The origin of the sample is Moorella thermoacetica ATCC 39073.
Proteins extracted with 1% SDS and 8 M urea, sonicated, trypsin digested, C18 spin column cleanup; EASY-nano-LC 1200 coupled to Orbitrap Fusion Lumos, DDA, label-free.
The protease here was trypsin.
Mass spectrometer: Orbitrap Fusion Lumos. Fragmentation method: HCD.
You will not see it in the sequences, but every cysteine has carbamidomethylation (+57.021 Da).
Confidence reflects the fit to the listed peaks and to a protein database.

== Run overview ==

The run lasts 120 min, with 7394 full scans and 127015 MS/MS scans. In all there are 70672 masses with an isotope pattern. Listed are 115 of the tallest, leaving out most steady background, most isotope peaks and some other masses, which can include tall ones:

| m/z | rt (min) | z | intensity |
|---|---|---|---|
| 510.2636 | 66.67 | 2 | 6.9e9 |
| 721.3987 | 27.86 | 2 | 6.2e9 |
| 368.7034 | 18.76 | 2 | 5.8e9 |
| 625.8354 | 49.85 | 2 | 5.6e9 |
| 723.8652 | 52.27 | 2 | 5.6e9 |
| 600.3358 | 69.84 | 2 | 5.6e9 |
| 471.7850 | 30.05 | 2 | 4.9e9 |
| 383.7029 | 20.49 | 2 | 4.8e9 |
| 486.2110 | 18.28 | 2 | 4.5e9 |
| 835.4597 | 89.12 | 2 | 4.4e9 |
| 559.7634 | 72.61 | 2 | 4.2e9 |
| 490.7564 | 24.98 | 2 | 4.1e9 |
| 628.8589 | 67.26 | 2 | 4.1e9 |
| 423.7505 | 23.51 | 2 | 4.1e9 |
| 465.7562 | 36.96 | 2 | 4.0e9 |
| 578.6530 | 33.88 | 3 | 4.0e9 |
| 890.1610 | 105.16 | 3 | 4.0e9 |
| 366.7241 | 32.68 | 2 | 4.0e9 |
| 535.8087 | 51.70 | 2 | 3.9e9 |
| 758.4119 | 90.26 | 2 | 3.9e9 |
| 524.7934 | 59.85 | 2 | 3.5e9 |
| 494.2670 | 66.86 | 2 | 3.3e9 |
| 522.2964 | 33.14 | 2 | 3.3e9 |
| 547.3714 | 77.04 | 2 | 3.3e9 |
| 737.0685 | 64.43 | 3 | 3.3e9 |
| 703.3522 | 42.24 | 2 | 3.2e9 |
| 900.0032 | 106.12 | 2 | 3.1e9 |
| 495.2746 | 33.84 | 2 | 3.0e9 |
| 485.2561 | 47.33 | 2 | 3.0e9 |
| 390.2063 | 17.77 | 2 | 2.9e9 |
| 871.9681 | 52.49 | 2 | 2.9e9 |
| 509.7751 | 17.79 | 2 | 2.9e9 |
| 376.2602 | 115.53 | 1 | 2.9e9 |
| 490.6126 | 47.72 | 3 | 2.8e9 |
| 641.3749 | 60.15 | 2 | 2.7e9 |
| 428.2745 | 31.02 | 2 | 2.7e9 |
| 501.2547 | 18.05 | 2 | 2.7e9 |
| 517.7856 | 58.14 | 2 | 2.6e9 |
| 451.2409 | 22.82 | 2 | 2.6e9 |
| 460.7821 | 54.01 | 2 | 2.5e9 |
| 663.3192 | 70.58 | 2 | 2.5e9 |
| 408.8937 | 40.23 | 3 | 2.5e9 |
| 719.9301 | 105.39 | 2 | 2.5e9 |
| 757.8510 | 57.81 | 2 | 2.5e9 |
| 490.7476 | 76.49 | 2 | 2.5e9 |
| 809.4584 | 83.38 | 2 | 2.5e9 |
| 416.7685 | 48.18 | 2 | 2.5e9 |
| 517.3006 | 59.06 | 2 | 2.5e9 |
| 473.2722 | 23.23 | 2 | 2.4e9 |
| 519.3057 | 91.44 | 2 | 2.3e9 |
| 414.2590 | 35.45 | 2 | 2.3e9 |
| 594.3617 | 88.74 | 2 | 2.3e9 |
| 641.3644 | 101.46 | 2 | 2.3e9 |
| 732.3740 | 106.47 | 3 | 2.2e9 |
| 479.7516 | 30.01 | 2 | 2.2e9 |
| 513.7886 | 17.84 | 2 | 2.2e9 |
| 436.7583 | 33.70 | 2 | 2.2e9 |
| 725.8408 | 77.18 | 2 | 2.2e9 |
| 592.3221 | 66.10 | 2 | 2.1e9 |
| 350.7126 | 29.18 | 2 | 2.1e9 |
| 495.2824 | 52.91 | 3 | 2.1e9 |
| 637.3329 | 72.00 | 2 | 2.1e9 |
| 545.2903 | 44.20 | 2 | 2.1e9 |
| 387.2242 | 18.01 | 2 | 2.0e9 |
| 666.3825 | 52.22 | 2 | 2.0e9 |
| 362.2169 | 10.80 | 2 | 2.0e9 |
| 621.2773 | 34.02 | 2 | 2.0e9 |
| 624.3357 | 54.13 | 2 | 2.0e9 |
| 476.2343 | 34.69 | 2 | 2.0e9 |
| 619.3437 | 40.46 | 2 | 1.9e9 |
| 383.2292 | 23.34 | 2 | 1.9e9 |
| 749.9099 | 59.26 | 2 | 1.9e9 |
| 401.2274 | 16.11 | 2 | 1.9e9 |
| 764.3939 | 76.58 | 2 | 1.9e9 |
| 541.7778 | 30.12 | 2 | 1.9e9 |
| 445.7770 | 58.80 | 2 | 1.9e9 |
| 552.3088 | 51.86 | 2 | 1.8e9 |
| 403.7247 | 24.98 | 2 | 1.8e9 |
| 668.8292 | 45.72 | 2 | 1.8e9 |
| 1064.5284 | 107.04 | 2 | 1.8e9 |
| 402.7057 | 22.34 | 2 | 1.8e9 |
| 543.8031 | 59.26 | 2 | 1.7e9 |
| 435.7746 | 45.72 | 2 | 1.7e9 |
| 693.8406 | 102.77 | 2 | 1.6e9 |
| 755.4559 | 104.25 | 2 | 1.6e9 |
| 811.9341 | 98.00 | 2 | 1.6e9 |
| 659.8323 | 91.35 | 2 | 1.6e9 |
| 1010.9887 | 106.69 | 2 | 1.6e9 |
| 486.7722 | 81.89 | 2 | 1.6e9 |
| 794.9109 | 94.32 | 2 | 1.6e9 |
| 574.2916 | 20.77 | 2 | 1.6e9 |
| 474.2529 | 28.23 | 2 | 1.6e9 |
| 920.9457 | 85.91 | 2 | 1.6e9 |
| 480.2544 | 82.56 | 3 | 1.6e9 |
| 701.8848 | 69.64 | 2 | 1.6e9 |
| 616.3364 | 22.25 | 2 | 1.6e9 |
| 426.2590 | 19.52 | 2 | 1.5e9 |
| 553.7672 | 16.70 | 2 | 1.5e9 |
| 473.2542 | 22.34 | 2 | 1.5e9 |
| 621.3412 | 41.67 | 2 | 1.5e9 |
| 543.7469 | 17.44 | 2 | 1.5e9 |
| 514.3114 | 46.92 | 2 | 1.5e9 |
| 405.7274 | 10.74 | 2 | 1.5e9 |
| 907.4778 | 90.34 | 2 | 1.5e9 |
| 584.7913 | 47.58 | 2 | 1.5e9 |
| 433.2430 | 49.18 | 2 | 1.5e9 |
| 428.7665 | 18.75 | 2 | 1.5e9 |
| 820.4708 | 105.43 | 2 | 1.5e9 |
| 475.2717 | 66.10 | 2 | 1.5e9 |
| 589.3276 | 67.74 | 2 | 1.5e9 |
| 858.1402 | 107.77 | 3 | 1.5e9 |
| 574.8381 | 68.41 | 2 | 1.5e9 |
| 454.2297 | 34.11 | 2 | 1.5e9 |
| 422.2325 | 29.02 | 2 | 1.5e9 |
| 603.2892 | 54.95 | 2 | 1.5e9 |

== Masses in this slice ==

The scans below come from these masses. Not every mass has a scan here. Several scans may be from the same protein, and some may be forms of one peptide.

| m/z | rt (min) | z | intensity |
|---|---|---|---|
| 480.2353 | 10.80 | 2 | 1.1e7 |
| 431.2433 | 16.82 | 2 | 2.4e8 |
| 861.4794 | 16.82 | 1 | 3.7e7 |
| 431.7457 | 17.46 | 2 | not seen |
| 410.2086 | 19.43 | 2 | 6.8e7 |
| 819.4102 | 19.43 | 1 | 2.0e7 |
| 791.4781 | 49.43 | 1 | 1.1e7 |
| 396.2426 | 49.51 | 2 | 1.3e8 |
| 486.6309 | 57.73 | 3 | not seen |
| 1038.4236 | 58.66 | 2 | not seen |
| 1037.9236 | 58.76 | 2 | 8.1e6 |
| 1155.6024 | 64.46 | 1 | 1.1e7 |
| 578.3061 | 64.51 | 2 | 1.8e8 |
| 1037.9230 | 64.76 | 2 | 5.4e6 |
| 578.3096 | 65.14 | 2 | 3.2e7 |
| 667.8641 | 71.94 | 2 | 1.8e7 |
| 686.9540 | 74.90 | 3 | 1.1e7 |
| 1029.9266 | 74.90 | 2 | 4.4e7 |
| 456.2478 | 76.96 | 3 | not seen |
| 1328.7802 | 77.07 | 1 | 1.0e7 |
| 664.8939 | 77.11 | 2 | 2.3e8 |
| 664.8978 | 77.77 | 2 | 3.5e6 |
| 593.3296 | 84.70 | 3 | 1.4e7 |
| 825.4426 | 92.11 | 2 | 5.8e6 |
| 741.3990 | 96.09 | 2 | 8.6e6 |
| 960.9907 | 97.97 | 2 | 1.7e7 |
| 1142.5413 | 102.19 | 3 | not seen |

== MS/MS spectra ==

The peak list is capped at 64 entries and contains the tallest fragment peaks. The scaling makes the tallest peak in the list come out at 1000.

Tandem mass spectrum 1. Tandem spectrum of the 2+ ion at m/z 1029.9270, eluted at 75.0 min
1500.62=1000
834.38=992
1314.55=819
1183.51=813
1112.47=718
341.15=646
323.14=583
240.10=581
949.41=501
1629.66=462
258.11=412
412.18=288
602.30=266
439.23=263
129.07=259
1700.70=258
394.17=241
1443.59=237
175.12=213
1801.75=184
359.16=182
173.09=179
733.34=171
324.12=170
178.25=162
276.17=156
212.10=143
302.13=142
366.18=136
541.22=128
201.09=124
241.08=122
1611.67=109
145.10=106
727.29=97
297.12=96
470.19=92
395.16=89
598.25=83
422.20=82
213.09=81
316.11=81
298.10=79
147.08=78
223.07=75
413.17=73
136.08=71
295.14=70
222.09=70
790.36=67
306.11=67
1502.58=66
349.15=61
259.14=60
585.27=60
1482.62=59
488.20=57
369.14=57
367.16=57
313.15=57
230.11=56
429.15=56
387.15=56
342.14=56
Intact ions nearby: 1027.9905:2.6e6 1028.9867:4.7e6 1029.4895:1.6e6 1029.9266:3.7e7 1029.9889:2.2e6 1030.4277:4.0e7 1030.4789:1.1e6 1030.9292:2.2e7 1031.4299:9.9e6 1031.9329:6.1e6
Peak assignments:
* 136.08 = imm Y
* 145.10 = internal TA-CO
* 173.09 = internal TA
* 175.12 = y1
* 201.09 = internal AE
* 230.11 = a2
* 240.10 = b2-H2O
* 241.08 = b2-NH3
* 258.11 = b2
* 259.14 = y2-NH3
* 276.17 = y2
* 298.10 = internal EGE-H2O
* 302.13 = internal TAE
* 316.11 = internal EGE
* 341.15 = b3-H2O
* 359.16 = b3
* 387.15 = internal AEGE
* 412.18 = b4-H2O
* 413.17 = b4-NH3
* 422.20 = y3-NH3
* 439.23 = y3
* 541.22 = b5-H2O
* 585.27 = y4-NH3
* 598.25 = b6-H2O
* 602.30 = y4
* 727.29 = b7-H2O
* 733.34 = y5
* 834.38 = y6
* 949.41 = y7
* 1112.47 = y8
* 1183.51 = y9
* 1314.55 = y10
* 1443.59 = y11
* 1482.62 = y12-H2O
* 1500.62 = y12
* 1629.66 = y13
* 1700.70 = y14
* 1801.75 = y15
Sequences that fit: {"EQTAEGEMAYDTMYYTR": "99%"}
Source protein: 3-isopropylmalate dehydrogenase (leuB, Q2RGA0)

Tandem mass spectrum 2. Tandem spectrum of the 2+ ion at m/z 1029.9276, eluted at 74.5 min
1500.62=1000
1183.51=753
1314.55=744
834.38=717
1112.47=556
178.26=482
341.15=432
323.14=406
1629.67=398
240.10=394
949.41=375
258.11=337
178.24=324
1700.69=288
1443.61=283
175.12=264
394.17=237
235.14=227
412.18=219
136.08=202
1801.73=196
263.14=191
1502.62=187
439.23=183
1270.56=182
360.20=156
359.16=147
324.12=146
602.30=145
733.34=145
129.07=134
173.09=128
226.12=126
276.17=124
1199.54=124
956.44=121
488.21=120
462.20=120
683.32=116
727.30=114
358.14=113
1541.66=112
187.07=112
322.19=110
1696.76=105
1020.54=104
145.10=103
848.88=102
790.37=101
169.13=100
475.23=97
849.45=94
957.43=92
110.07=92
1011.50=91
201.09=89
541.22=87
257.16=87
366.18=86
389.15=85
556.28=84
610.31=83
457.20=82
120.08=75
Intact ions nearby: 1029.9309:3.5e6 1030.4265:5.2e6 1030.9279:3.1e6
The same precursor as scan 1. The peaks in common include that scan's y8, y9, y10, y11, y12, y13, y14 and y15.
Peak assignments:
* 136.08 = imm Y
* 145.10 = internal TA-CO
* 173.09 = internal TA
* 175.12 = y1
* 187.07 = internal EG
* 201.09 = internal AE
* 240.10 = b2-H2O
* 258.11 = b2
* 276.17 = y2
* 341.15 = b3-H2O
* 359.16 = b3
* 412.18 = b4-H2O
* 439.23 = y3
* 602.30 = y4
* 727.30 = b7-H2O
* 733.34 = y5
* 834.38 = y6
* 949.41 = y7
* 1112.47 = y8
* 1183.51 = y9
* 1314.55 = y10
* 1443.61 = y11
* 1500.62 = y12
* 1629.67 = y13
* 1700.69 = y14
* 1801.73 = y15
Sequences that fit: {"EQTAEGEMAYDTMYYTR": "99%"}
Source protein: 3-isopropylmalate dehydrogenase (leuB, Q2RGA0)

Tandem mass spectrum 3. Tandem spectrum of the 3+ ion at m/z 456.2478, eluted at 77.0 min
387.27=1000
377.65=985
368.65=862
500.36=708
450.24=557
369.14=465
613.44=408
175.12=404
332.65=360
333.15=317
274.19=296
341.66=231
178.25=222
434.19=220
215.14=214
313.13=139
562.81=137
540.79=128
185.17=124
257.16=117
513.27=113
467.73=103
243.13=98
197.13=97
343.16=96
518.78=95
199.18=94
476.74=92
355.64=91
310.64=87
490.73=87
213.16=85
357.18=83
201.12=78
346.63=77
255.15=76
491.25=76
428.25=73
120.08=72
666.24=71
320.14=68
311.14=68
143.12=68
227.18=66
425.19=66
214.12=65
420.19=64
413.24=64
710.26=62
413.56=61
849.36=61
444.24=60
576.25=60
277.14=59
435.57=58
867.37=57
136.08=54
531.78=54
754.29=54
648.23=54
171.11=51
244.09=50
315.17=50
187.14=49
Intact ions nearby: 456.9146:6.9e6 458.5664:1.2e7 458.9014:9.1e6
Peak assignments:
* 175.12 = y1
* 215.14 = a2
* 243.13 = b2
* 257.16 = y2-NH3
* 274.19 = y2
* 387.27 = y3
* 450.24 = prec-H2O³⁺
* 500.36 = y4
* 513.27 = y9²⁺
* 562.81 = y10²⁺
* 613.44 = y5
* 754.29 = b7
* 849.36 = b8-H2O
* 867.37 = b8
Sequences that fit: {"EIVTGTDLIIVR + a calcium ion in place of two protons (+37.947 Da) (site open)": "90%"}
Source protein: 3-isopropylmalate dehydrogenase (leuB, Q2RGA0)

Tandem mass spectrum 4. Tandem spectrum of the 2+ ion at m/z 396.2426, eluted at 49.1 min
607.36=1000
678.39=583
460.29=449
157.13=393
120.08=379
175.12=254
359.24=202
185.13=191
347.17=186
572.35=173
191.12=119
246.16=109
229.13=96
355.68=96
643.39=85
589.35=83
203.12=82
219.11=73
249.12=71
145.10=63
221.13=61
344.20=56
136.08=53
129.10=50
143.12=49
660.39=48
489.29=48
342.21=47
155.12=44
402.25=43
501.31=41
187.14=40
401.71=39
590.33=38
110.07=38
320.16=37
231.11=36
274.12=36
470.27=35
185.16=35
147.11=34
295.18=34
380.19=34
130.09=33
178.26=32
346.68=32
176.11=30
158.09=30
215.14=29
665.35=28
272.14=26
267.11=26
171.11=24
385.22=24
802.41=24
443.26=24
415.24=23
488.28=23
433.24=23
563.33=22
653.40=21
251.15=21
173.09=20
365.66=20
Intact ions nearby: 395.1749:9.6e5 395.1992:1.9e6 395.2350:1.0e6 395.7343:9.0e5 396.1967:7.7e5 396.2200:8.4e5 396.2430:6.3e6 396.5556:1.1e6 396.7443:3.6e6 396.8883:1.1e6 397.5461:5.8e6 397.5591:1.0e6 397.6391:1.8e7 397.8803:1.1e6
Peak assignments:
* 120.08 = imm F
* 157.13 = a2
* 158.09 = y1-NH3
* 175.12 = y1
* 185.13 = b2
* 187.14 = internal TI-CO
* 191.12 = internal AF-CO
* 215.14 = internal TI
* 219.11 = internal AF
* 221.13 = internal FT-CO
* 229.13 = y2-NH3
* 231.11 = internal FT-H2O
* 246.16 = y2
* 249.12 = internal FT
* 295.18 = y5-H2O²⁺
* 320.16 = internal AFT
* 342.21 = y3-NH3
* 359.24 = y3
* 415.24 = b4-H2O
* 433.24 = b4
* 443.26 = y4-NH3
* 460.29 = y4
* 589.35 = y5-H2O
* 590.33 = y5-NH3
* 607.36 = y5
* 660.39 = y6-H2O
* 678.39 = y6
Sequences that fit: {"LAFTIAR": "99%"}
Source protein: 3-isopropylmalate dehydrogenase (leuB, Q2RGA0)

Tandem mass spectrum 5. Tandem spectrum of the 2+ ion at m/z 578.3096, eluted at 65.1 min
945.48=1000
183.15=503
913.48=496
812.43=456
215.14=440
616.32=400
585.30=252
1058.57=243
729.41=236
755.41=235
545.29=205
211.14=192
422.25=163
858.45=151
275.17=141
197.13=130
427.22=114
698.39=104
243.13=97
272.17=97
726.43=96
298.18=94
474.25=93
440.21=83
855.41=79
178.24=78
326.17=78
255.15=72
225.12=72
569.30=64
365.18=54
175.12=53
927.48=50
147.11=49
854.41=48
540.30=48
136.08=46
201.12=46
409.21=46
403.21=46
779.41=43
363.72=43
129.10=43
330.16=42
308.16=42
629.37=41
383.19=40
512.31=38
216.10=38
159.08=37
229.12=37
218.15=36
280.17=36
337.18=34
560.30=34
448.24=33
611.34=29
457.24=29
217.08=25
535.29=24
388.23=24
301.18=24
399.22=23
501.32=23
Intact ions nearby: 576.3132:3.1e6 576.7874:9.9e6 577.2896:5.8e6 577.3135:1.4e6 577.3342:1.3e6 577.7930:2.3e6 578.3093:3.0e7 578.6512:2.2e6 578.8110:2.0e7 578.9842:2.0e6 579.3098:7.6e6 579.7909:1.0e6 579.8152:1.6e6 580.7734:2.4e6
Peak assignments:
* 129.10 = y1-H2O
* 136.08 = imm Y
* 147.11 = y1
* 201.12 = y2-NH3
* 215.14 = a2
* 216.10 = internal TGG
* 218.15 = y2
* 225.12 = b2-H2O
* 243.13 = b2
* 275.17 = y3
* 326.17 = b3-H2O
* 383.19 = b4-H2O
* 440.21 = b5-H2O
* 448.24 = y9-H2O²⁺
* 457.24 = y9²⁺
* 569.30 = prec-H2O²⁺
* 585.30 = y5
* 698.39 = y6
* 755.41 = y7
* 812.43 = y8
* 913.48 = y9
Sequences that fit: {"ELTGGLYFGAK": "90%"}
Source protein: 3-isopropylmalate dehydrogenase (leuB, Q2RGA0)
Looks chimeric with: PLSELAAAMPR, 2+, precursor 578.31. Ions: y1 175.12, b2 211.14, y2 272.17, b3 298.18, y3 403.21, b4 427.22, y4 474.25, b5 540.30, y5 545.29, b6 611.34, y6 616.32, y7 729.41, y8 858.45, y9 945.48, y10 1058.57

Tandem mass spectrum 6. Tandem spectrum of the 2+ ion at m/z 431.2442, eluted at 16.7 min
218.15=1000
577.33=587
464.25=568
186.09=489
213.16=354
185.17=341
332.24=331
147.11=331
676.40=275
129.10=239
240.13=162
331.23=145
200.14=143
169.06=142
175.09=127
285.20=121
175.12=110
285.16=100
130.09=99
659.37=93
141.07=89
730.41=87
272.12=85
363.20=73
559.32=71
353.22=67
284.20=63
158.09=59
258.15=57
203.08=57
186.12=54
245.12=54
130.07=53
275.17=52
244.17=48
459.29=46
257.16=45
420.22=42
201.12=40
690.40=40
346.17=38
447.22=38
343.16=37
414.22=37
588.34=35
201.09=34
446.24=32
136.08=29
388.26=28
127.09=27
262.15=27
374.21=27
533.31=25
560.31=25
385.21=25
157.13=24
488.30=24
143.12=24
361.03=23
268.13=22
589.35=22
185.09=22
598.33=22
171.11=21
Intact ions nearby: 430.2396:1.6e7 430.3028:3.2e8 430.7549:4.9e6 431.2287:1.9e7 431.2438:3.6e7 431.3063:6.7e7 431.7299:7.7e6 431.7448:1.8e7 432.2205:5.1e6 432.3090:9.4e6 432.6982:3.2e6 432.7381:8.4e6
Peak assignments:
* 158.09 = a2
* 169.06 = b2-NH3
* 175.12 = y1
* 186.09 = b2
* 245.12 = y2-NH3
* 257.16 = a3
* 262.15 = y2
* 268.13 = b3-NH3
* 285.16 = b3
* 346.17 = y3-NH3
* 363.20 = y3
* 446.24 = y4-H2O
* 447.22 = y4-NH3
* 464.25 = y4
* 559.32 = y5-H2O
* 560.31 = y5-NH3
* 577.33 = y5
* 659.37 = y6-NH3
* 676.40 = y6
Sequences that fit: {"ANVLTTSR": "99%"}
Source protein: 3-isopropylmalate dehydrogenase (leuB, Q2RGA0)

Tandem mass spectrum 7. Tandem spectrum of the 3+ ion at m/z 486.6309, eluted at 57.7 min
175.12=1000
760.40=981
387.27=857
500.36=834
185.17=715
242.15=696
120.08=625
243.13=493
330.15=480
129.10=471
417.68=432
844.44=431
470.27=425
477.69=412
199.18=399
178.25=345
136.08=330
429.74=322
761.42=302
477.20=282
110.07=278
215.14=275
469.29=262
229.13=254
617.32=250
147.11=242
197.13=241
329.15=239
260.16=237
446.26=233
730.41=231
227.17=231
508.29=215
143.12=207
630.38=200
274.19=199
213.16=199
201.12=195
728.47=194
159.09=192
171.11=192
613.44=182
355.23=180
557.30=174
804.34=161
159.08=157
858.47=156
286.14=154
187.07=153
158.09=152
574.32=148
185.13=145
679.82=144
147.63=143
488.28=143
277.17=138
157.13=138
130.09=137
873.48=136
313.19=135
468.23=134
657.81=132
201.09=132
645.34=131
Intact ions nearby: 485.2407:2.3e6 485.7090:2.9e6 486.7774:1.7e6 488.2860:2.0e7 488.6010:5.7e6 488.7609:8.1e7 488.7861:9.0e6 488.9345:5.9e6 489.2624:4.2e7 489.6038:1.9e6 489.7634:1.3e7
Peak assignments:
* 158.09 = y1-NH3
* 175.12 = y1
* 274.19 = y2
* 387.27 = y3
* 500.36 = y4
* 613.44 = y5
* 728.47 = y6
* 844.44 = b8
Sequences that fit: {"KEIVTGTDLIIVR via the M+1 peak": "99%"}
Source protein: 3-isopropylmalate dehydrogenase (leuB, Q2RGA0)

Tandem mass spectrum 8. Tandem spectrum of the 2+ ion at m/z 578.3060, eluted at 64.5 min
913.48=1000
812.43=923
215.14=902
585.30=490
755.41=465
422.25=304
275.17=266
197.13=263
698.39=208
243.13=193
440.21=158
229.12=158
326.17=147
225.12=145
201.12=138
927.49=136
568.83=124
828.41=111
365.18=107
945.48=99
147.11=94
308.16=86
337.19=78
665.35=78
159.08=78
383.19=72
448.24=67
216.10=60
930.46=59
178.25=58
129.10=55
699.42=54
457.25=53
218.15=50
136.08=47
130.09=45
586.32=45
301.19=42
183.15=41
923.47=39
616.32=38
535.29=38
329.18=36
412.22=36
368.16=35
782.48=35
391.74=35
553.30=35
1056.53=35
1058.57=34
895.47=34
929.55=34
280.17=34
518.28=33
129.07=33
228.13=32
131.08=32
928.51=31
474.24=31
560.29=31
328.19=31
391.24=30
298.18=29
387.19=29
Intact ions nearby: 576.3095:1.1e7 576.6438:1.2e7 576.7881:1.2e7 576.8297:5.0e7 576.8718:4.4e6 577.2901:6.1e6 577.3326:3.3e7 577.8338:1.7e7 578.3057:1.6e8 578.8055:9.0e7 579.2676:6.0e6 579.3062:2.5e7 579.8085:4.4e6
Same precursor as scan 5. The peaks in common include that scan's y2, y3, y5, y6, y7, y8, y9 and y9²⁺.
Peak assignments:
* 129.07 = internal GA
* 129.10 = y1-H2O
* 130.09 = y1-NH3
* 131.08 = internal TG-CO
* 136.08 = imm Y
* 147.11 = y1
* 159.08 = internal TG
* 201.12 = y2-NH3
* 215.14 = a2
* 216.10 = internal TGG
* 218.15 = y2
* 225.12 = b2-H2O
* 228.13 = internal GGL
* 243.13 = b2
* 275.17 = y3
* 326.17 = b3-H2O
* 329.18 = internal LTGG
* 368.16 = internal YFG
* 383.19 = b4-H2O
* 440.21 = b5-H2O
* 448.24 = y9-H2O²⁺
* 457.25 = y9²⁺
* 553.30 = b6-H2O
* 585.30 = y5
* 698.39 = y6
* 755.41 = y7
* 812.43 = y8
* 895.47 = y9-H2O
* 913.48 = y9
Sequences that fit: {"ELTGGLYFGAK": "99%"}
Source protein: 3-isopropylmalate dehydrogenase (leuB, Q2RGA0)

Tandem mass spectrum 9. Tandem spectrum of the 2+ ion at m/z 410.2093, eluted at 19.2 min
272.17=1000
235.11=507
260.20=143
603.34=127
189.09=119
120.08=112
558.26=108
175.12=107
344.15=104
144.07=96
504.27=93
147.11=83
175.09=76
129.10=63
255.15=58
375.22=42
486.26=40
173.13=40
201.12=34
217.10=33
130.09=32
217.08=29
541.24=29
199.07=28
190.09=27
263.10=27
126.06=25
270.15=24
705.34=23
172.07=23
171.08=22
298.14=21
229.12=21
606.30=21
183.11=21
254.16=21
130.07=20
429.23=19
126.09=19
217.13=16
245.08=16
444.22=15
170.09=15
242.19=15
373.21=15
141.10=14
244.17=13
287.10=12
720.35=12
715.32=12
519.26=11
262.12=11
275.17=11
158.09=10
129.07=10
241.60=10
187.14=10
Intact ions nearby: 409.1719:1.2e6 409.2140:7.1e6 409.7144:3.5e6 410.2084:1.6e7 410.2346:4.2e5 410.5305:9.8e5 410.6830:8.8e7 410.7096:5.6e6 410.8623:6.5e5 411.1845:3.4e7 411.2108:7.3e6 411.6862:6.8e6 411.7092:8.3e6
Peak assignments:
* 129.10 = y1-H2O
* 130.09 = y1-NH3
* 147.11 = y1
* 189.09 = a2
* 199.07 = b2-H2O
* 217.08 = b2
* 242.19 = y2-H2O
* 260.20 = y2
* 298.14 = b3-H2O
* 344.15 = internal VED
* 375.22 = y3
* 486.26 = y4-H2O
* 504.27 = y4
* 603.34 = y5
Sequences that fit: {"DTVEDIK": "99%"}
Source protein: 3-isopropylmalate dehydrogenase (leuB, Q2RGA0)

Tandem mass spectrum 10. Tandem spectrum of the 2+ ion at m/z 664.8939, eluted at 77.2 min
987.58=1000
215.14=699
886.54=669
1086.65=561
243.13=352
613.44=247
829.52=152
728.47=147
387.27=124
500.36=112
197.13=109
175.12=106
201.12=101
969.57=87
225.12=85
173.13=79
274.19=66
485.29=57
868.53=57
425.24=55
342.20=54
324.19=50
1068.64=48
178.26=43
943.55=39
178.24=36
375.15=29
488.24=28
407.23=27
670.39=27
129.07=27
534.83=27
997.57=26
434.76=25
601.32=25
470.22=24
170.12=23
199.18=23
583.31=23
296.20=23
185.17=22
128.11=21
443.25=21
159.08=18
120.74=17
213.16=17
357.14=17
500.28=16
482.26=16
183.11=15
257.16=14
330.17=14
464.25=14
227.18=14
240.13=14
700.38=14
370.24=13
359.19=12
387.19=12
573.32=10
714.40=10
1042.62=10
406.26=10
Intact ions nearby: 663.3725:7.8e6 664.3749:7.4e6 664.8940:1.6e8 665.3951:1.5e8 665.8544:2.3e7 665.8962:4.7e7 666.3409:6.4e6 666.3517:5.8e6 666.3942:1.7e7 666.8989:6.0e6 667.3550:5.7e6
Relative to scan 3, this peptide measures about 37.95 Da lighter. The peaks in common include scan 3's b2, y1, y2, y3, y4 and y5.
Peak assignments:
* 159.08 = internal TG
* 173.13 = internal VT-CO
* 175.12 = y1
* 183.11 = internal VT-H2O
* 185.17 = internal IV-CO
* 199.18 = internal LI-CO
* 201.12 = internal VT
* 213.16 = internal IV
* 215.14 = a2
* 225.12 = b2-H2O
* 227.18 = internal LI
* 243.13 = b2
* 257.16 = y2-NH3
* 274.19 = y2
* 324.19 = b3-H2O
* 330.17 = internal TDL
* 342.20 = b3
* 359.19 = internal VTGT
* 370.24 = y3-NH3
* 375.15 = internal TGTD
* 387.19 = internal GTDL
* 387.27 = y3
* 406.26 = y7-H2O²⁺
* 425.24 = b4-H2O
* 434.76 = y8-H2O²⁺
* 443.25 = b4
* 482.26 = b5-H2O
* 485.29 = y9-H2O²⁺
* 500.28 = b5
* 500.36 = y4
* 534.83 = y10-H2O²⁺
* 583.31 = b6-H2O
* 601.32 = b6
* 613.44 = y5
* 728.47 = y6
* 829.52 = y7
* 868.53 = y8-H2O
* 886.54 = y8
* 969.57 = y9-H2O
* 987.58 = y9
* 1068.64 = y10-H2O
* 1086.65 = y10
Sequences that fit: {"EIVTGTDLIIVR": "99%"}
Source protein: 3-isopropylmalate dehydrogenase (leuB, Q2RGA0)

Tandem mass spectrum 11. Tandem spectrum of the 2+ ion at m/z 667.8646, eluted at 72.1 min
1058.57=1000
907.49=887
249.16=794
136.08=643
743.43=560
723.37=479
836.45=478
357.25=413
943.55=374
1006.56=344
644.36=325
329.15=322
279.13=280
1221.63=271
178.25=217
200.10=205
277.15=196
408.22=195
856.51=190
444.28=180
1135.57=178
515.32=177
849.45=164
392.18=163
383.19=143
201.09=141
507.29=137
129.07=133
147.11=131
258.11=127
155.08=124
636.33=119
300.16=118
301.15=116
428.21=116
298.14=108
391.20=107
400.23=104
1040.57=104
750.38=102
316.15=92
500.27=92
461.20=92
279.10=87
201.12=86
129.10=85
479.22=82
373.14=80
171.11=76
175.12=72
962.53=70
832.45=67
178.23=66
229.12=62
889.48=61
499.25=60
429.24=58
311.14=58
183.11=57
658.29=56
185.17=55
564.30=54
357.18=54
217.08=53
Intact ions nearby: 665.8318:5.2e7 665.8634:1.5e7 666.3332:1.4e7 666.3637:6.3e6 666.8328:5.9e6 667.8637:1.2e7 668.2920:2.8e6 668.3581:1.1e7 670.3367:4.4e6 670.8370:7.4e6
Peak assignments:
* 129.10 = y1-H2O
* 136.08 = imm Y
* 147.11 = y1
* 183.11 = internal SL-H2O
* 201.09 = internal EA
* 201.12 = internal SL
* 229.12 = internal VE
* 249.16 = a2
* 277.15 = b2
* 279.10 = internal YD
* 298.14 = internal DSL-H2O
* 300.16 = internal VEA
* 316.15 = internal DSL
* 357.25 = y3
* 392.18 = b3
* 429.24 = internal SLVE
* 444.28 = y4
* 461.20 = b4-H2O
* 479.22 = b4
* 515.32 = y5
* 644.36 = y6
* 743.43 = y7
* 856.51 = y8
* 943.55 = y9
* 1040.57 = y10-H2O
* 1058.57 = y10
* 1221.63 = y11
Sequences that fit: {"LYDSLVEASPLK": "99%"}
Source protein: 3-isopropylmalate dehydrogenase (leuB, Q2RGA0)

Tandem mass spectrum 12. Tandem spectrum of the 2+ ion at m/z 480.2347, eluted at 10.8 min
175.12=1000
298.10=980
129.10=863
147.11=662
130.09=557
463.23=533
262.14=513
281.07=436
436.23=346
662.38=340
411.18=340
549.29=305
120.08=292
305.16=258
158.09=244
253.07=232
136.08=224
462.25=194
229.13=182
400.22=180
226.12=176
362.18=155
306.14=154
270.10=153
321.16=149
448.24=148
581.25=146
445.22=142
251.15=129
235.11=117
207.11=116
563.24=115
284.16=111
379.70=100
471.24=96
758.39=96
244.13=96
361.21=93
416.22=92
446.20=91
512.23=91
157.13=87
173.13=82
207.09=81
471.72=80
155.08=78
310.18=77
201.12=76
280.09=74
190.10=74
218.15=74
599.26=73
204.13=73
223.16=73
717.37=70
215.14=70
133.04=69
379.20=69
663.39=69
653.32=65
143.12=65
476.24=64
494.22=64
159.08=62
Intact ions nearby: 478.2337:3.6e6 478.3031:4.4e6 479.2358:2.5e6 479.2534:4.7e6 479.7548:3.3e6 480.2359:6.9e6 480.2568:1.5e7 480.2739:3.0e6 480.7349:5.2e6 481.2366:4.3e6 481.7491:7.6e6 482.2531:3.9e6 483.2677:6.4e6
Peak assignments:
* 129.10 = y1-H2O
* 130.09 = y1-NH3
* 133.04 = a1
* 147.11 = y1
* 244.13 = y2-H2O
* 262.14 = y2
* 270.10 = a2
* 280.09 = b2-H2O
* 298.10 = b2
* 361.21 = y3
* 400.22 = y7²⁺
* 411.18 = b3
* 448.24 = y4
* 471.24 = prec-H2O²⁺
* 471.72 = prec-NH3²⁺
* 494.22 = b4-H2O
* 512.23 = b4
* 549.29 = y5
* 581.25 = b5-H2O
* 599.26 = b5
* 662.38 = y6
Sequences that fit: {"CHLTSVDK": "99%"}
Source protein: 3-isopropylmalate dehydrogenase (leuB, Q2RGA0)

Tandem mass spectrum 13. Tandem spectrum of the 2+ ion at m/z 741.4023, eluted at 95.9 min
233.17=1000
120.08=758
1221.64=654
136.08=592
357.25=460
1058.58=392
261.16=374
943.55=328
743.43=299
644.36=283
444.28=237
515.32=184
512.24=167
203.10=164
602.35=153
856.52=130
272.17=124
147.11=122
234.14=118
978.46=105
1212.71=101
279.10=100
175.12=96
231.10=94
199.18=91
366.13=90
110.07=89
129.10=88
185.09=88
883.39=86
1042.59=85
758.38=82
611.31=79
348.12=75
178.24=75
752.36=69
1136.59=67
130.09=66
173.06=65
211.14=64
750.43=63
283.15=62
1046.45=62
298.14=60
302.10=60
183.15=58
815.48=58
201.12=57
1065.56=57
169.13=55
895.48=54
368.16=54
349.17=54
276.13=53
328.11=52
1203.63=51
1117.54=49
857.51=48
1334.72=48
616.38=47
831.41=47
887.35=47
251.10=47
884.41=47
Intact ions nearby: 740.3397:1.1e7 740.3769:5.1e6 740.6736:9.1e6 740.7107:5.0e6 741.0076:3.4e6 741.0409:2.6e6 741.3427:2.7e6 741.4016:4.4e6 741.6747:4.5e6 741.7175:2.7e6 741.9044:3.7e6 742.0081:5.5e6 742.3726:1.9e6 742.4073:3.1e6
Compared with scan 11, this peptide measures about 147.08 Da heavier. Shared peaks include scan 11's y4, y5, y6, y7, y8, y9, y10 and y11.
Peak assignments:
* 120.08 = imm F
* 129.10 = y1-H2O
* 130.09 = y1-NH3
* 136.08 = imm Y
* 147.11 = y1
* 183.15 = internal PL-CO
* 185.09 = internal SP
* 201.12 = internal SL
* 211.14 = internal PL
* 233.17 = a2
* 251.10 = internal YD-CO
* 261.16 = b2
* 279.10 = internal YD
* 348.12 = internal YDS-H2O
* 357.25 = y3
* 366.13 = internal YDS
* 444.28 = y4
* 515.32 = y5
* 644.36 = y6
* 743.43 = y7
* 856.52 = y8
* 943.55 = y9
* 1058.58 = y10
* 1203.63 = y11-H2O
* 1221.64 = y11
* 1334.72 = y12
Sequences that fit: {"FLYDSLVEASPLK": "99%"}
Source protein: 3-isopropylmalate dehydrogenase (leuB, Q2RGA0)

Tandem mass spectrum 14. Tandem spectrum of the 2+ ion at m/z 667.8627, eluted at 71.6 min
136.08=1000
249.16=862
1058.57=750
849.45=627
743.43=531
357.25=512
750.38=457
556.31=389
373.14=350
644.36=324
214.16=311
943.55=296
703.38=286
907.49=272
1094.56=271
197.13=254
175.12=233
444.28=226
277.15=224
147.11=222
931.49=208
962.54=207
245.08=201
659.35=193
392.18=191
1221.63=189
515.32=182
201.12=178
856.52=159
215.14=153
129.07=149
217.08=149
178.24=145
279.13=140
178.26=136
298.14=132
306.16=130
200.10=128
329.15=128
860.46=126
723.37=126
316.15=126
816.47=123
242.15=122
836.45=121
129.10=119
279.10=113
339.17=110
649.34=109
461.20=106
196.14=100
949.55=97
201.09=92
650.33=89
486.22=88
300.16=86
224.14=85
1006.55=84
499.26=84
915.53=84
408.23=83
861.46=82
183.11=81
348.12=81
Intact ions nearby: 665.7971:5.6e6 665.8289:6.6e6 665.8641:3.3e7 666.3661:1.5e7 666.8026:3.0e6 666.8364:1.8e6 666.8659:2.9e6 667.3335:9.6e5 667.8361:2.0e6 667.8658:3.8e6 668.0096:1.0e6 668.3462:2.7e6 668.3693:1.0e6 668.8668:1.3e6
Same precursor as scan 11 and at about the same time. Recurring here: scan 11's y4, y5, y6, y7, y8, y9, y10 and y11.
Peak assignments:
* 129.10 = y1-H2O
* 136.08 = imm Y
* 147.11 = y1
* 183.11 = internal SL-H2O
* 201.09 = internal EA
* 201.12 = internal SL
* 249.16 = a2
* 277.15 = b2
* 279.10 = internal YD
* 298.14 = internal DSL-H2O
* 300.16 = internal VEA
* 316.15 = internal DSL
* 357.25 = y3
* 392.18 = b3
* 444.28 = y4
* 461.20 = b4-H2O
* 515.32 = y5
* 644.36 = y6
* 659.35 = prec-NH3²⁺
* 743.43 = y7
* 856.52 = y8
* 943.55 = y9
* 1058.57 = y10
* 1221.63 = y11
Sequences that fit: {"LYDSLVEASPLK": "99%"}
Source protein: 3-isopropylmalate dehydrogenase (leuB, Q2RGA0)

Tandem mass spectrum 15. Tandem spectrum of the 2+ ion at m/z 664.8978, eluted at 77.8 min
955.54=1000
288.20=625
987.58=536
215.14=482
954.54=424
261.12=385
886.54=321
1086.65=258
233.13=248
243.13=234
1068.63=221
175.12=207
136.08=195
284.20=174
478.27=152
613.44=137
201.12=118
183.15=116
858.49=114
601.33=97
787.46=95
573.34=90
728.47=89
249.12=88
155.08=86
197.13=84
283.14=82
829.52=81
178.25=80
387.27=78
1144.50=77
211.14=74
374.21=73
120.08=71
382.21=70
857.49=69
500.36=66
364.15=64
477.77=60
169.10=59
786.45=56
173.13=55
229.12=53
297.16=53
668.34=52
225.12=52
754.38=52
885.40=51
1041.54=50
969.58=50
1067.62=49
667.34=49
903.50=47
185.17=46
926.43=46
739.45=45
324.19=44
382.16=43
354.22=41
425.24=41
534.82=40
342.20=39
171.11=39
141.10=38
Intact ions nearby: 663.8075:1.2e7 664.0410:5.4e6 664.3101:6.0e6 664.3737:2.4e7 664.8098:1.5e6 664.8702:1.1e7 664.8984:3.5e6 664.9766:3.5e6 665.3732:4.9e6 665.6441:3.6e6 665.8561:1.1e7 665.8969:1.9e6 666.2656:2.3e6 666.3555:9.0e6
Same precursor as scan 10. Shared peaks include that scan's y3, y4, y5, y6, y7, y8, y9 and y10.
Peak assignments:
* 175.12 = y1
* 215.14 = a2
* 225.12 = b2-H2O
* 243.13 = b2
* 324.19 = b3-H2O
* 342.20 = b3
* 387.27 = y3
* 425.24 = b4-H2O
* 500.36 = y4
* 613.44 = y5
* 728.47 = y6
* 829.52 = y7
* 886.54 = y8
* 969.58 = y9-H2O
* 987.58 = y9
* 1086.65 = y10
Sequences that fit: {"EIVTGTDLIIVR": "90%"}
Source protein: 3-isopropylmalate dehydrogenase (leuB, Q2RGA0)
Looks chimeric with: YPLPANVVADIR, 2+, precursor 664.38. Ions: b2 261.12, y2 288.20, b3 374.21, y5 573.34, y7 786.45, y8 857.49, y9 954.54, y10 1067.62

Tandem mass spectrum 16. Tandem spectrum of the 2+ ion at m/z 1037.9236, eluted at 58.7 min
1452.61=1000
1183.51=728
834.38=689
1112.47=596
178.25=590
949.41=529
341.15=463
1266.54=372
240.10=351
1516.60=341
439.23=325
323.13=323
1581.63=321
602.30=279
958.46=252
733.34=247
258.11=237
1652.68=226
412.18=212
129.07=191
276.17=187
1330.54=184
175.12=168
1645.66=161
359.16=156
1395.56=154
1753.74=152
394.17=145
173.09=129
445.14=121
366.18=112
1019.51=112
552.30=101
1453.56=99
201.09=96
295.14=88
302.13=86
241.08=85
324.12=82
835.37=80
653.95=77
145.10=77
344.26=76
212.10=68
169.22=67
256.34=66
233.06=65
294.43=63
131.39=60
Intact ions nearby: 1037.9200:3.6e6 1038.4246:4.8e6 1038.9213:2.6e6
Compared with scan 2, the neutral mass is about 15.99 Da heavier. The peaks in common include that scan's y2, y3, y4, y5, y6, y7, y8 and y9. Shifted by that mass: scan 2's y10 to 1330.54, y12 to 1516.60, y13 to 1645.66.
Peak assignments:
* 145.10 = internal TA-CO
* 173.09 = internal TA
* 175.12 = y1
* 201.09 = internal AE
* 240.10 = b2-H2O
* 241.08 = b2-NH3
* 258.11 = b2
* 276.17 = y2
* 341.15 = b3-H2O
* 359.16 = b3
* 412.18 = b4-H2O
* 439.23 = y3
* 602.30 = y4
* 733.34 = y5
* 834.38 = y6
* 949.41 = y7
* 1112.47 = y8
* 1183.51 = y9
* 1266.54 = y10-CH4SO
* 1330.54 = y10
* 1452.61 = y12-CH4SO
* 1516.60 = y12
* 1645.66 = y13
* 1753.74 = y15-CH4SO
Sequences that fit: {"EQTAEGEM[Oxidation]AYDTMYYTR": "99%"}
Source protein: 3-isopropylmalate dehydrogenase (leuB, Q2RGA0)

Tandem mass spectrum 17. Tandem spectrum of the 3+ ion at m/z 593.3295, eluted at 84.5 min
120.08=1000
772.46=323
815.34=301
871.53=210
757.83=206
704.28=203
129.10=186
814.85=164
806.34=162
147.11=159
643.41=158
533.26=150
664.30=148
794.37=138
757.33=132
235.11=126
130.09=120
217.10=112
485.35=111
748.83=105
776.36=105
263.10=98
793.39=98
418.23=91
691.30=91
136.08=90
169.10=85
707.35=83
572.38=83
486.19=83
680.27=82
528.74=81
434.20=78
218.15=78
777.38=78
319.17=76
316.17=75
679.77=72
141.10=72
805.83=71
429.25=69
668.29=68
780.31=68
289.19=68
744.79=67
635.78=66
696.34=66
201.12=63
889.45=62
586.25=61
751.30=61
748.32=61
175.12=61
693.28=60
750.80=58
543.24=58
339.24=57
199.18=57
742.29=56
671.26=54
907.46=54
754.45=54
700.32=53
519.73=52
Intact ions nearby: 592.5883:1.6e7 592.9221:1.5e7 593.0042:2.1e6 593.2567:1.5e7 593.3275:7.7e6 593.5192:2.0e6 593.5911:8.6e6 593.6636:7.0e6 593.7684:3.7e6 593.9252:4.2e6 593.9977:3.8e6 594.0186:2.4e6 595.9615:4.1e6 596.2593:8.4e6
Peak assignments:
* 120.08 = imm F
* 129.10 = y1-H2O
* 130.09 = y1-NH3
* 136.08 = imm Y
* 141.10 = a2
* 147.11 = y1
* 169.10 = b2
* 201.12 = internal SL
* 316.17 = b3
* 339.24 = internal PLK
* 429.25 = b4
* 485.35 = y4
* 572.38 = y5
* 643.41 = y6
* 707.35 = b6
* 754.45 = y7-H2O
* 772.46 = y7
* 776.36 = b7-H2O
* 794.37 = b7
* 871.53 = y8
* 889.45 = b8-H2O
* 907.46 = b8
Sequences that fit: {"PAFLYDSLVEASPLKK": "99%"}
Source protein: 3-isopropylmalate dehydrogenase (leuB, Q2RGA0)

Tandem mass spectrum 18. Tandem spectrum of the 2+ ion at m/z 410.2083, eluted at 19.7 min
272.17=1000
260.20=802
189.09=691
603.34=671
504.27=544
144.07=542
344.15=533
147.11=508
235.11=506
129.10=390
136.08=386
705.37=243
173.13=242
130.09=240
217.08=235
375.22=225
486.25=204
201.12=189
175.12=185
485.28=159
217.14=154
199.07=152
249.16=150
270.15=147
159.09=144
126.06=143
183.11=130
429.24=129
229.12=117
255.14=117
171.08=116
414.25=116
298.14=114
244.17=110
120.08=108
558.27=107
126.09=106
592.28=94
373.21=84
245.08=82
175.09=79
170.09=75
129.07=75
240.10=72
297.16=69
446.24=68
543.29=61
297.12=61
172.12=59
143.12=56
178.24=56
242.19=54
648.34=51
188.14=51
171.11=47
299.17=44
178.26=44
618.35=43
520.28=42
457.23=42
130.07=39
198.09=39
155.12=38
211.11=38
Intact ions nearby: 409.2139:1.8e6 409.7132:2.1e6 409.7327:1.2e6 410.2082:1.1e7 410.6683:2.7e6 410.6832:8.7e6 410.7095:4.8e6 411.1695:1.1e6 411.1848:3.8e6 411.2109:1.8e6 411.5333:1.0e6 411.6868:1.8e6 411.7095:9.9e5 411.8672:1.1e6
Same precursor as scan 9 and at about the same time. Recurring here: that scan's b2, y1, y2, y3, y4 and y5.
Peak assignments:
* 129.10 = y1-H2O
* 130.09 = y1-NH3
* 147.11 = y1
* 189.09 = a2
* 199.07 = b2-H2O
* 217.08 = b2
* 242.19 = y2-H2O
* 260.20 = y2
* 298.14 = b3-H2O
* 344.15 = internal VED
* 375.22 = y3
* 457.23 = internal VEDI
* 486.25 = y4-H2O
* 504.27 = y4
* 603.34 = y5
Sequences that fit: {"DTVEDIK": "99%"}
Source protein: 3-isopropylmalate dehydrogenase (leuB, Q2RGA0)

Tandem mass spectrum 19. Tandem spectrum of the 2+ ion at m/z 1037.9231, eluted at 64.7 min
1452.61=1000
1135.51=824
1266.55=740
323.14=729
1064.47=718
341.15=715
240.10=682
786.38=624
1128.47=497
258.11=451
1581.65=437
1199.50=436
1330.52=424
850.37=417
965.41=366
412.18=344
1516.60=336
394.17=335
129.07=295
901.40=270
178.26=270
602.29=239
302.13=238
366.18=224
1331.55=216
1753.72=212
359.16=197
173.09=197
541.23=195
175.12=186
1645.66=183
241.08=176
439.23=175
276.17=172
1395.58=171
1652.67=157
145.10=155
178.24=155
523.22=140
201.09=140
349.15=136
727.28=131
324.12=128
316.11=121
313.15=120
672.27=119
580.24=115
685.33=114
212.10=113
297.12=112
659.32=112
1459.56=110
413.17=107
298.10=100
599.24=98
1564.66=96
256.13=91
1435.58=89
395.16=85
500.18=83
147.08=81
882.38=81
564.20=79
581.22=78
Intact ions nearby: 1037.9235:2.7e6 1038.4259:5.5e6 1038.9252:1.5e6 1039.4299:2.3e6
The same precursor as scan 16, but 6 min later. A modification may sit on another residue here, which would move the fragments between the two sites. Recurring here: that scan's b2, b3, y1, y2, y3, y4, y12 and y13.
Peak assignments:
* 175.12 = y1
* 240.10 = b2-H2O
* 241.08 = b2-NH3
* 258.11 = b2
* 276.17 = y2
* 298.10 = internal EGE-H2O
* 302.13 = internal TAE
* 316.11 = internal EGE
* 341.15 = b3-H2O
* 359.16 = b3
* 412.18 = b4-H2O
* 413.17 = b4-NH3
* 439.23 = y3
* 541.23 = b5-H2O
* 599.24 = b6-NH3
* 602.29 = y4
* 685.33 = y5-CH4SO
* 727.28 = b7-H2O
* 786.38 = y6-CH4SO
* 850.37 = y6
* 901.40 = y7-CH4SO
* 965.41 = y7
* 1064.47 = y8-CH4SO
* 1128.47 = y8
* 1135.51 = y9-CH4SO
* 1199.50 = y9
* 1266.55 = y10-CH4SO
* 1452.61 = y12-CH4SO
* 1459.56 = y11
* 1516.60 = y12
* 1581.65 = y13-CH4SO
* 1645.66 = y13
Sequences that fit: {"EQTAEGEMAYDTM[Oxidation]YYTR": "99%"}
Source protein: 3-isopropylmalate dehydrogenase (leuB, Q2RGA0)

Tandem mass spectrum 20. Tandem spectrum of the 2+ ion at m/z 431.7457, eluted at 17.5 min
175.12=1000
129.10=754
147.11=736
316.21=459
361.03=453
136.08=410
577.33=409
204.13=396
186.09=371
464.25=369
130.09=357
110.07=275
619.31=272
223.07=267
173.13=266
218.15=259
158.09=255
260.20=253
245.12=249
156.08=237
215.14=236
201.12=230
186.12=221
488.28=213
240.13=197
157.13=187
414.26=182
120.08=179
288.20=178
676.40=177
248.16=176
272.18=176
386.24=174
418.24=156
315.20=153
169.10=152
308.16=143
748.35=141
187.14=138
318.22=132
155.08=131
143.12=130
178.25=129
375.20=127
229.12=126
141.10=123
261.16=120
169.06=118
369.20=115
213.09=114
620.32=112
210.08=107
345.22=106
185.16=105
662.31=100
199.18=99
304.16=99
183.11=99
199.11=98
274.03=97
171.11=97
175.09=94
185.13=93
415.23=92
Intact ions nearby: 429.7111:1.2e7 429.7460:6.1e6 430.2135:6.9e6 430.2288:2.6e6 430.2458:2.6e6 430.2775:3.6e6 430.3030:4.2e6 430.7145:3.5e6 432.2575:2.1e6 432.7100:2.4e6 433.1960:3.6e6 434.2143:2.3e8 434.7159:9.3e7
Peak assignments:
* 158.09 = a2
* 169.06 = b2-NH3
* 175.12 = y1
* 186.09 = b2
* 245.12 = y2-NH3
* 464.25 = y4
* 577.33 = y5
* 676.40 = y6
Sequences that fit: {"ANVLTTSR via the M+1 peak": "98%"}
Source protein: 3-isopropylmalate dehydrogenase (leuB, Q2RGA0)

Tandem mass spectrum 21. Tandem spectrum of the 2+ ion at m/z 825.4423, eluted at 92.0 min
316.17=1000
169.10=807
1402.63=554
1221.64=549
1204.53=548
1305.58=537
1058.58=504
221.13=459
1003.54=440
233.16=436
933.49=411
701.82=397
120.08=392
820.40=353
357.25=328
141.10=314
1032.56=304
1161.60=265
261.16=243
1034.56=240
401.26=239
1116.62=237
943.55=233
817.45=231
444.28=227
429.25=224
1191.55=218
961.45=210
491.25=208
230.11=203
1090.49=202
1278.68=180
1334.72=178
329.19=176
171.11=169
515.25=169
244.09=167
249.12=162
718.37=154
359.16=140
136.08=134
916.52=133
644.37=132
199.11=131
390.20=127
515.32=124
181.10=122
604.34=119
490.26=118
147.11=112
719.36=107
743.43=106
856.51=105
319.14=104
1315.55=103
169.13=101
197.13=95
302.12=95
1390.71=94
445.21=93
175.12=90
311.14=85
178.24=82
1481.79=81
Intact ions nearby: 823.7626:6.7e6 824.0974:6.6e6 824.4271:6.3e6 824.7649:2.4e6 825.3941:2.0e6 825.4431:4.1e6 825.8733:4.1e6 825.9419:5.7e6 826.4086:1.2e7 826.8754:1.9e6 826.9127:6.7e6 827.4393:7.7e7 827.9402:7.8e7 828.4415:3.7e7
Against scan 17, this peptide measures about 128.10 Da lighter. Recurring here: scan 17's b2, b3, b4 and y1. Shifted by that mass: that scan's y4 to 357.25 (y3 here), y5 to 444.28 (y4 here), y6 to 515.32 (y5 here), y7 to 644.37 (y6 here), y8 to 743.43 (y7 here).
Peak assignments:
* 120.08 = imm F
* 136.08 = imm Y
* 141.10 = a2
* 147.11 = y1
* 169.10 = b2
* 316.17 = b3
* 357.25 = y3
* 401.26 = a4
* 429.25 = b4
* 444.28 = y4
* 515.32 = y5
* 644.37 = y6
* 743.43 = y7
* 856.51 = y8
* 943.55 = y9
* 1058.58 = y10
* 1221.64 = y11
* 1334.72 = y12
* 1481.79 = y13
Sequences that fit: {"PAFLYDSLVEASPLK": "99%"}
Source protein: 3-isopropylmalate dehydrogenase (leuB, Q2RGA0)

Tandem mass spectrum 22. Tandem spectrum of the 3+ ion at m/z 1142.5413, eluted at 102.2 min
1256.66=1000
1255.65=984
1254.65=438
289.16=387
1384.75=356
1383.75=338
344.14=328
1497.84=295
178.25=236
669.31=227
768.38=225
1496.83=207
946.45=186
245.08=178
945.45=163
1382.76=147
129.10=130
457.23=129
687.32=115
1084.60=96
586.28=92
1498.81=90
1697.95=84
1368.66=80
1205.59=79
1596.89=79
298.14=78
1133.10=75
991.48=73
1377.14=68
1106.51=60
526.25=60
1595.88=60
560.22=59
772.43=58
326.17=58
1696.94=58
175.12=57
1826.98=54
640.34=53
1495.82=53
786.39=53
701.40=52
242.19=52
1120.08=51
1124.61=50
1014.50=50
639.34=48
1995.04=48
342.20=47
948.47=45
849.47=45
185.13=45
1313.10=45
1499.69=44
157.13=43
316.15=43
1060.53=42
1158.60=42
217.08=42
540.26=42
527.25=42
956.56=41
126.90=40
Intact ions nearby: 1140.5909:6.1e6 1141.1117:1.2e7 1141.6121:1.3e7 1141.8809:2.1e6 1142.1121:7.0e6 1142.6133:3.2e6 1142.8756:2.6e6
Peak assignments:
* 175.12 = y1
* 217.08 = b2
* 298.14 = b3-H2O
* 316.15 = b3
* 560.22 = b5
* 991.48 = y8
* 1106.51 = y9
* 1205.59 = y10
* 1368.66 = y11
* 1499.69 = y12
Sequences that fit: {"DTVEDIKGEFPEVTVEHMYVDNCAMQLVR via the M+1 peak": "90%"}
Source protein: 3-isopropylmalate dehydrogenase (leuB, Q2RGA0)

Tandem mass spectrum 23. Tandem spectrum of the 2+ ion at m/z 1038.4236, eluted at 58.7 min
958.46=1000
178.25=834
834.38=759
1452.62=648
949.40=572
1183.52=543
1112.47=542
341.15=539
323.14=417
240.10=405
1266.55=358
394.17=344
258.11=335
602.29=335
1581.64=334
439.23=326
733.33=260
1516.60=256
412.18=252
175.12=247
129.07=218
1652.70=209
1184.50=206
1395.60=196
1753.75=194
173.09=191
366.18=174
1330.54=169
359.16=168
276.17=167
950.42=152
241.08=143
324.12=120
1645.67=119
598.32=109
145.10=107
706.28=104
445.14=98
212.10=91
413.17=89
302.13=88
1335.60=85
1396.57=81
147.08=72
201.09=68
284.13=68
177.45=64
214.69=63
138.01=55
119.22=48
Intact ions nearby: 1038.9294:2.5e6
Peak assignments:
* 145.10 = internal TA-CO
* 173.09 = internal TA
* 175.12 = y1
* 201.09 = internal AE
* 240.10 = b2-H2O
* 241.08 = b2-NH3
* 258.11 = b2
* 276.17 = y2
* 341.15 = b3-H2O
* 359.16 = b3
* 412.18 = b4-H2O
* 413.17 = b4-NH3
* 439.23 = y3
* 602.29 = y4
* 733.33 = y5
* 834.38 = y6
* 949.40 = y7
* 1112.47 = y8
* 1183.52 = y9
* 1266.55 = y10-CH4SO
* 1330.54 = y10
* 1516.60 = y12
* 1753.75 = y15-CH4SO
Sequences that fit: {"EQTAEGEM[Oxidation]AYDTMYYTR via the M+1 peak": "99%"}
Source protein: 3-isopropylmalate dehydrogenase (leuB, Q2RGA0)

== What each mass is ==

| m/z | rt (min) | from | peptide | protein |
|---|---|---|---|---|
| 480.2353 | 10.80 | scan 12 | CHLTSVDK | leuB |
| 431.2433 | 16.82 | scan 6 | ANVLTTSR | leuB |
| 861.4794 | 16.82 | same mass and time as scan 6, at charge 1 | ANVLTTSR | leuB |
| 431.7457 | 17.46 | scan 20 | ANVLTTSR via the M+1 peak | leuB |
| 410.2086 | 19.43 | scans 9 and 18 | DTVEDIK | leuB |
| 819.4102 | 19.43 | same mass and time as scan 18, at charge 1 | DTVEDIK | leuB |
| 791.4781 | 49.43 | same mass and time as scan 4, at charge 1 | LAFTIAR | leuB |
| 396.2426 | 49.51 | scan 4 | LAFTIAR | leuB |
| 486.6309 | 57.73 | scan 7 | KEIVTGTDLIIVR via the M+1 peak | leuB |
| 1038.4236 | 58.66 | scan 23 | EQTAEGEM[Oxidation]AYDTMYYTR via the M+1 peak | leuB |
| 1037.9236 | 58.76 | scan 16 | EQTAEGEM[Oxidation]AYDTMYYTR | leuB |
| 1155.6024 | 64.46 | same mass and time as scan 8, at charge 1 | ELTGGLYFGAK | leuB |
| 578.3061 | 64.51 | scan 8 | ELTGGLYFGAK | leuB |
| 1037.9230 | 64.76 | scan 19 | EQTAEGEMAYDTM[Oxidation]YYTR | leuB |
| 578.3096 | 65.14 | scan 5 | ELTGGLYFGAK | leuB |
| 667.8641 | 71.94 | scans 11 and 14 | LYDSLVEASPLK | leuB |
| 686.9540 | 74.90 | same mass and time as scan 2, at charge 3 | EQTAEGEMAYDTMYYTR | leuB |
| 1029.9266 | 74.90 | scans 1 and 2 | EQTAEGEMAYDTMYYTR | leuB |
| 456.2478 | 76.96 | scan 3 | EIVTGTDLIIVR with a calcium ion in place of two protons (+37.947 Da) (unlocalised) | leuB |
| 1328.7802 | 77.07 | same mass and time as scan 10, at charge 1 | EIVTGTDLIIVR | leuB |
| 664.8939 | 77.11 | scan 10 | EIVTGTDLIIVR | leuB |
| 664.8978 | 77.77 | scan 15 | EIVTGTDLIIVR | leuB |
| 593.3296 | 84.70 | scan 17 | PAFLYDSLVEASPLKK | leuB |
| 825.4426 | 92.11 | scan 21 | PAFLYDSLVEASPLK | leuB |
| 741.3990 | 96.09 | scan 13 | FLYDSLVEASPLK | leuB |
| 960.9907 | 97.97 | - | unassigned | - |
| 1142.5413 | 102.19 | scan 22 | DTVEDIKGEFPEVTVEHMYVDNCAMQLVR via the M+1 peak | leuB |

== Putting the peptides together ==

- Scans 1, 2, 3, 4, 5, 6, 7, 8, 9, 10, 11, 12, 13, 14, 15, 16, 17, 18, 19, 20, 21, 22 and 23: 13 peptides of 3-isopropylmalate dehydrogenase (leuB, Q2RGA0). These scans cover residues 107-145, 148-164, 173-179, 183-198 and 202-230 of its 357 residues.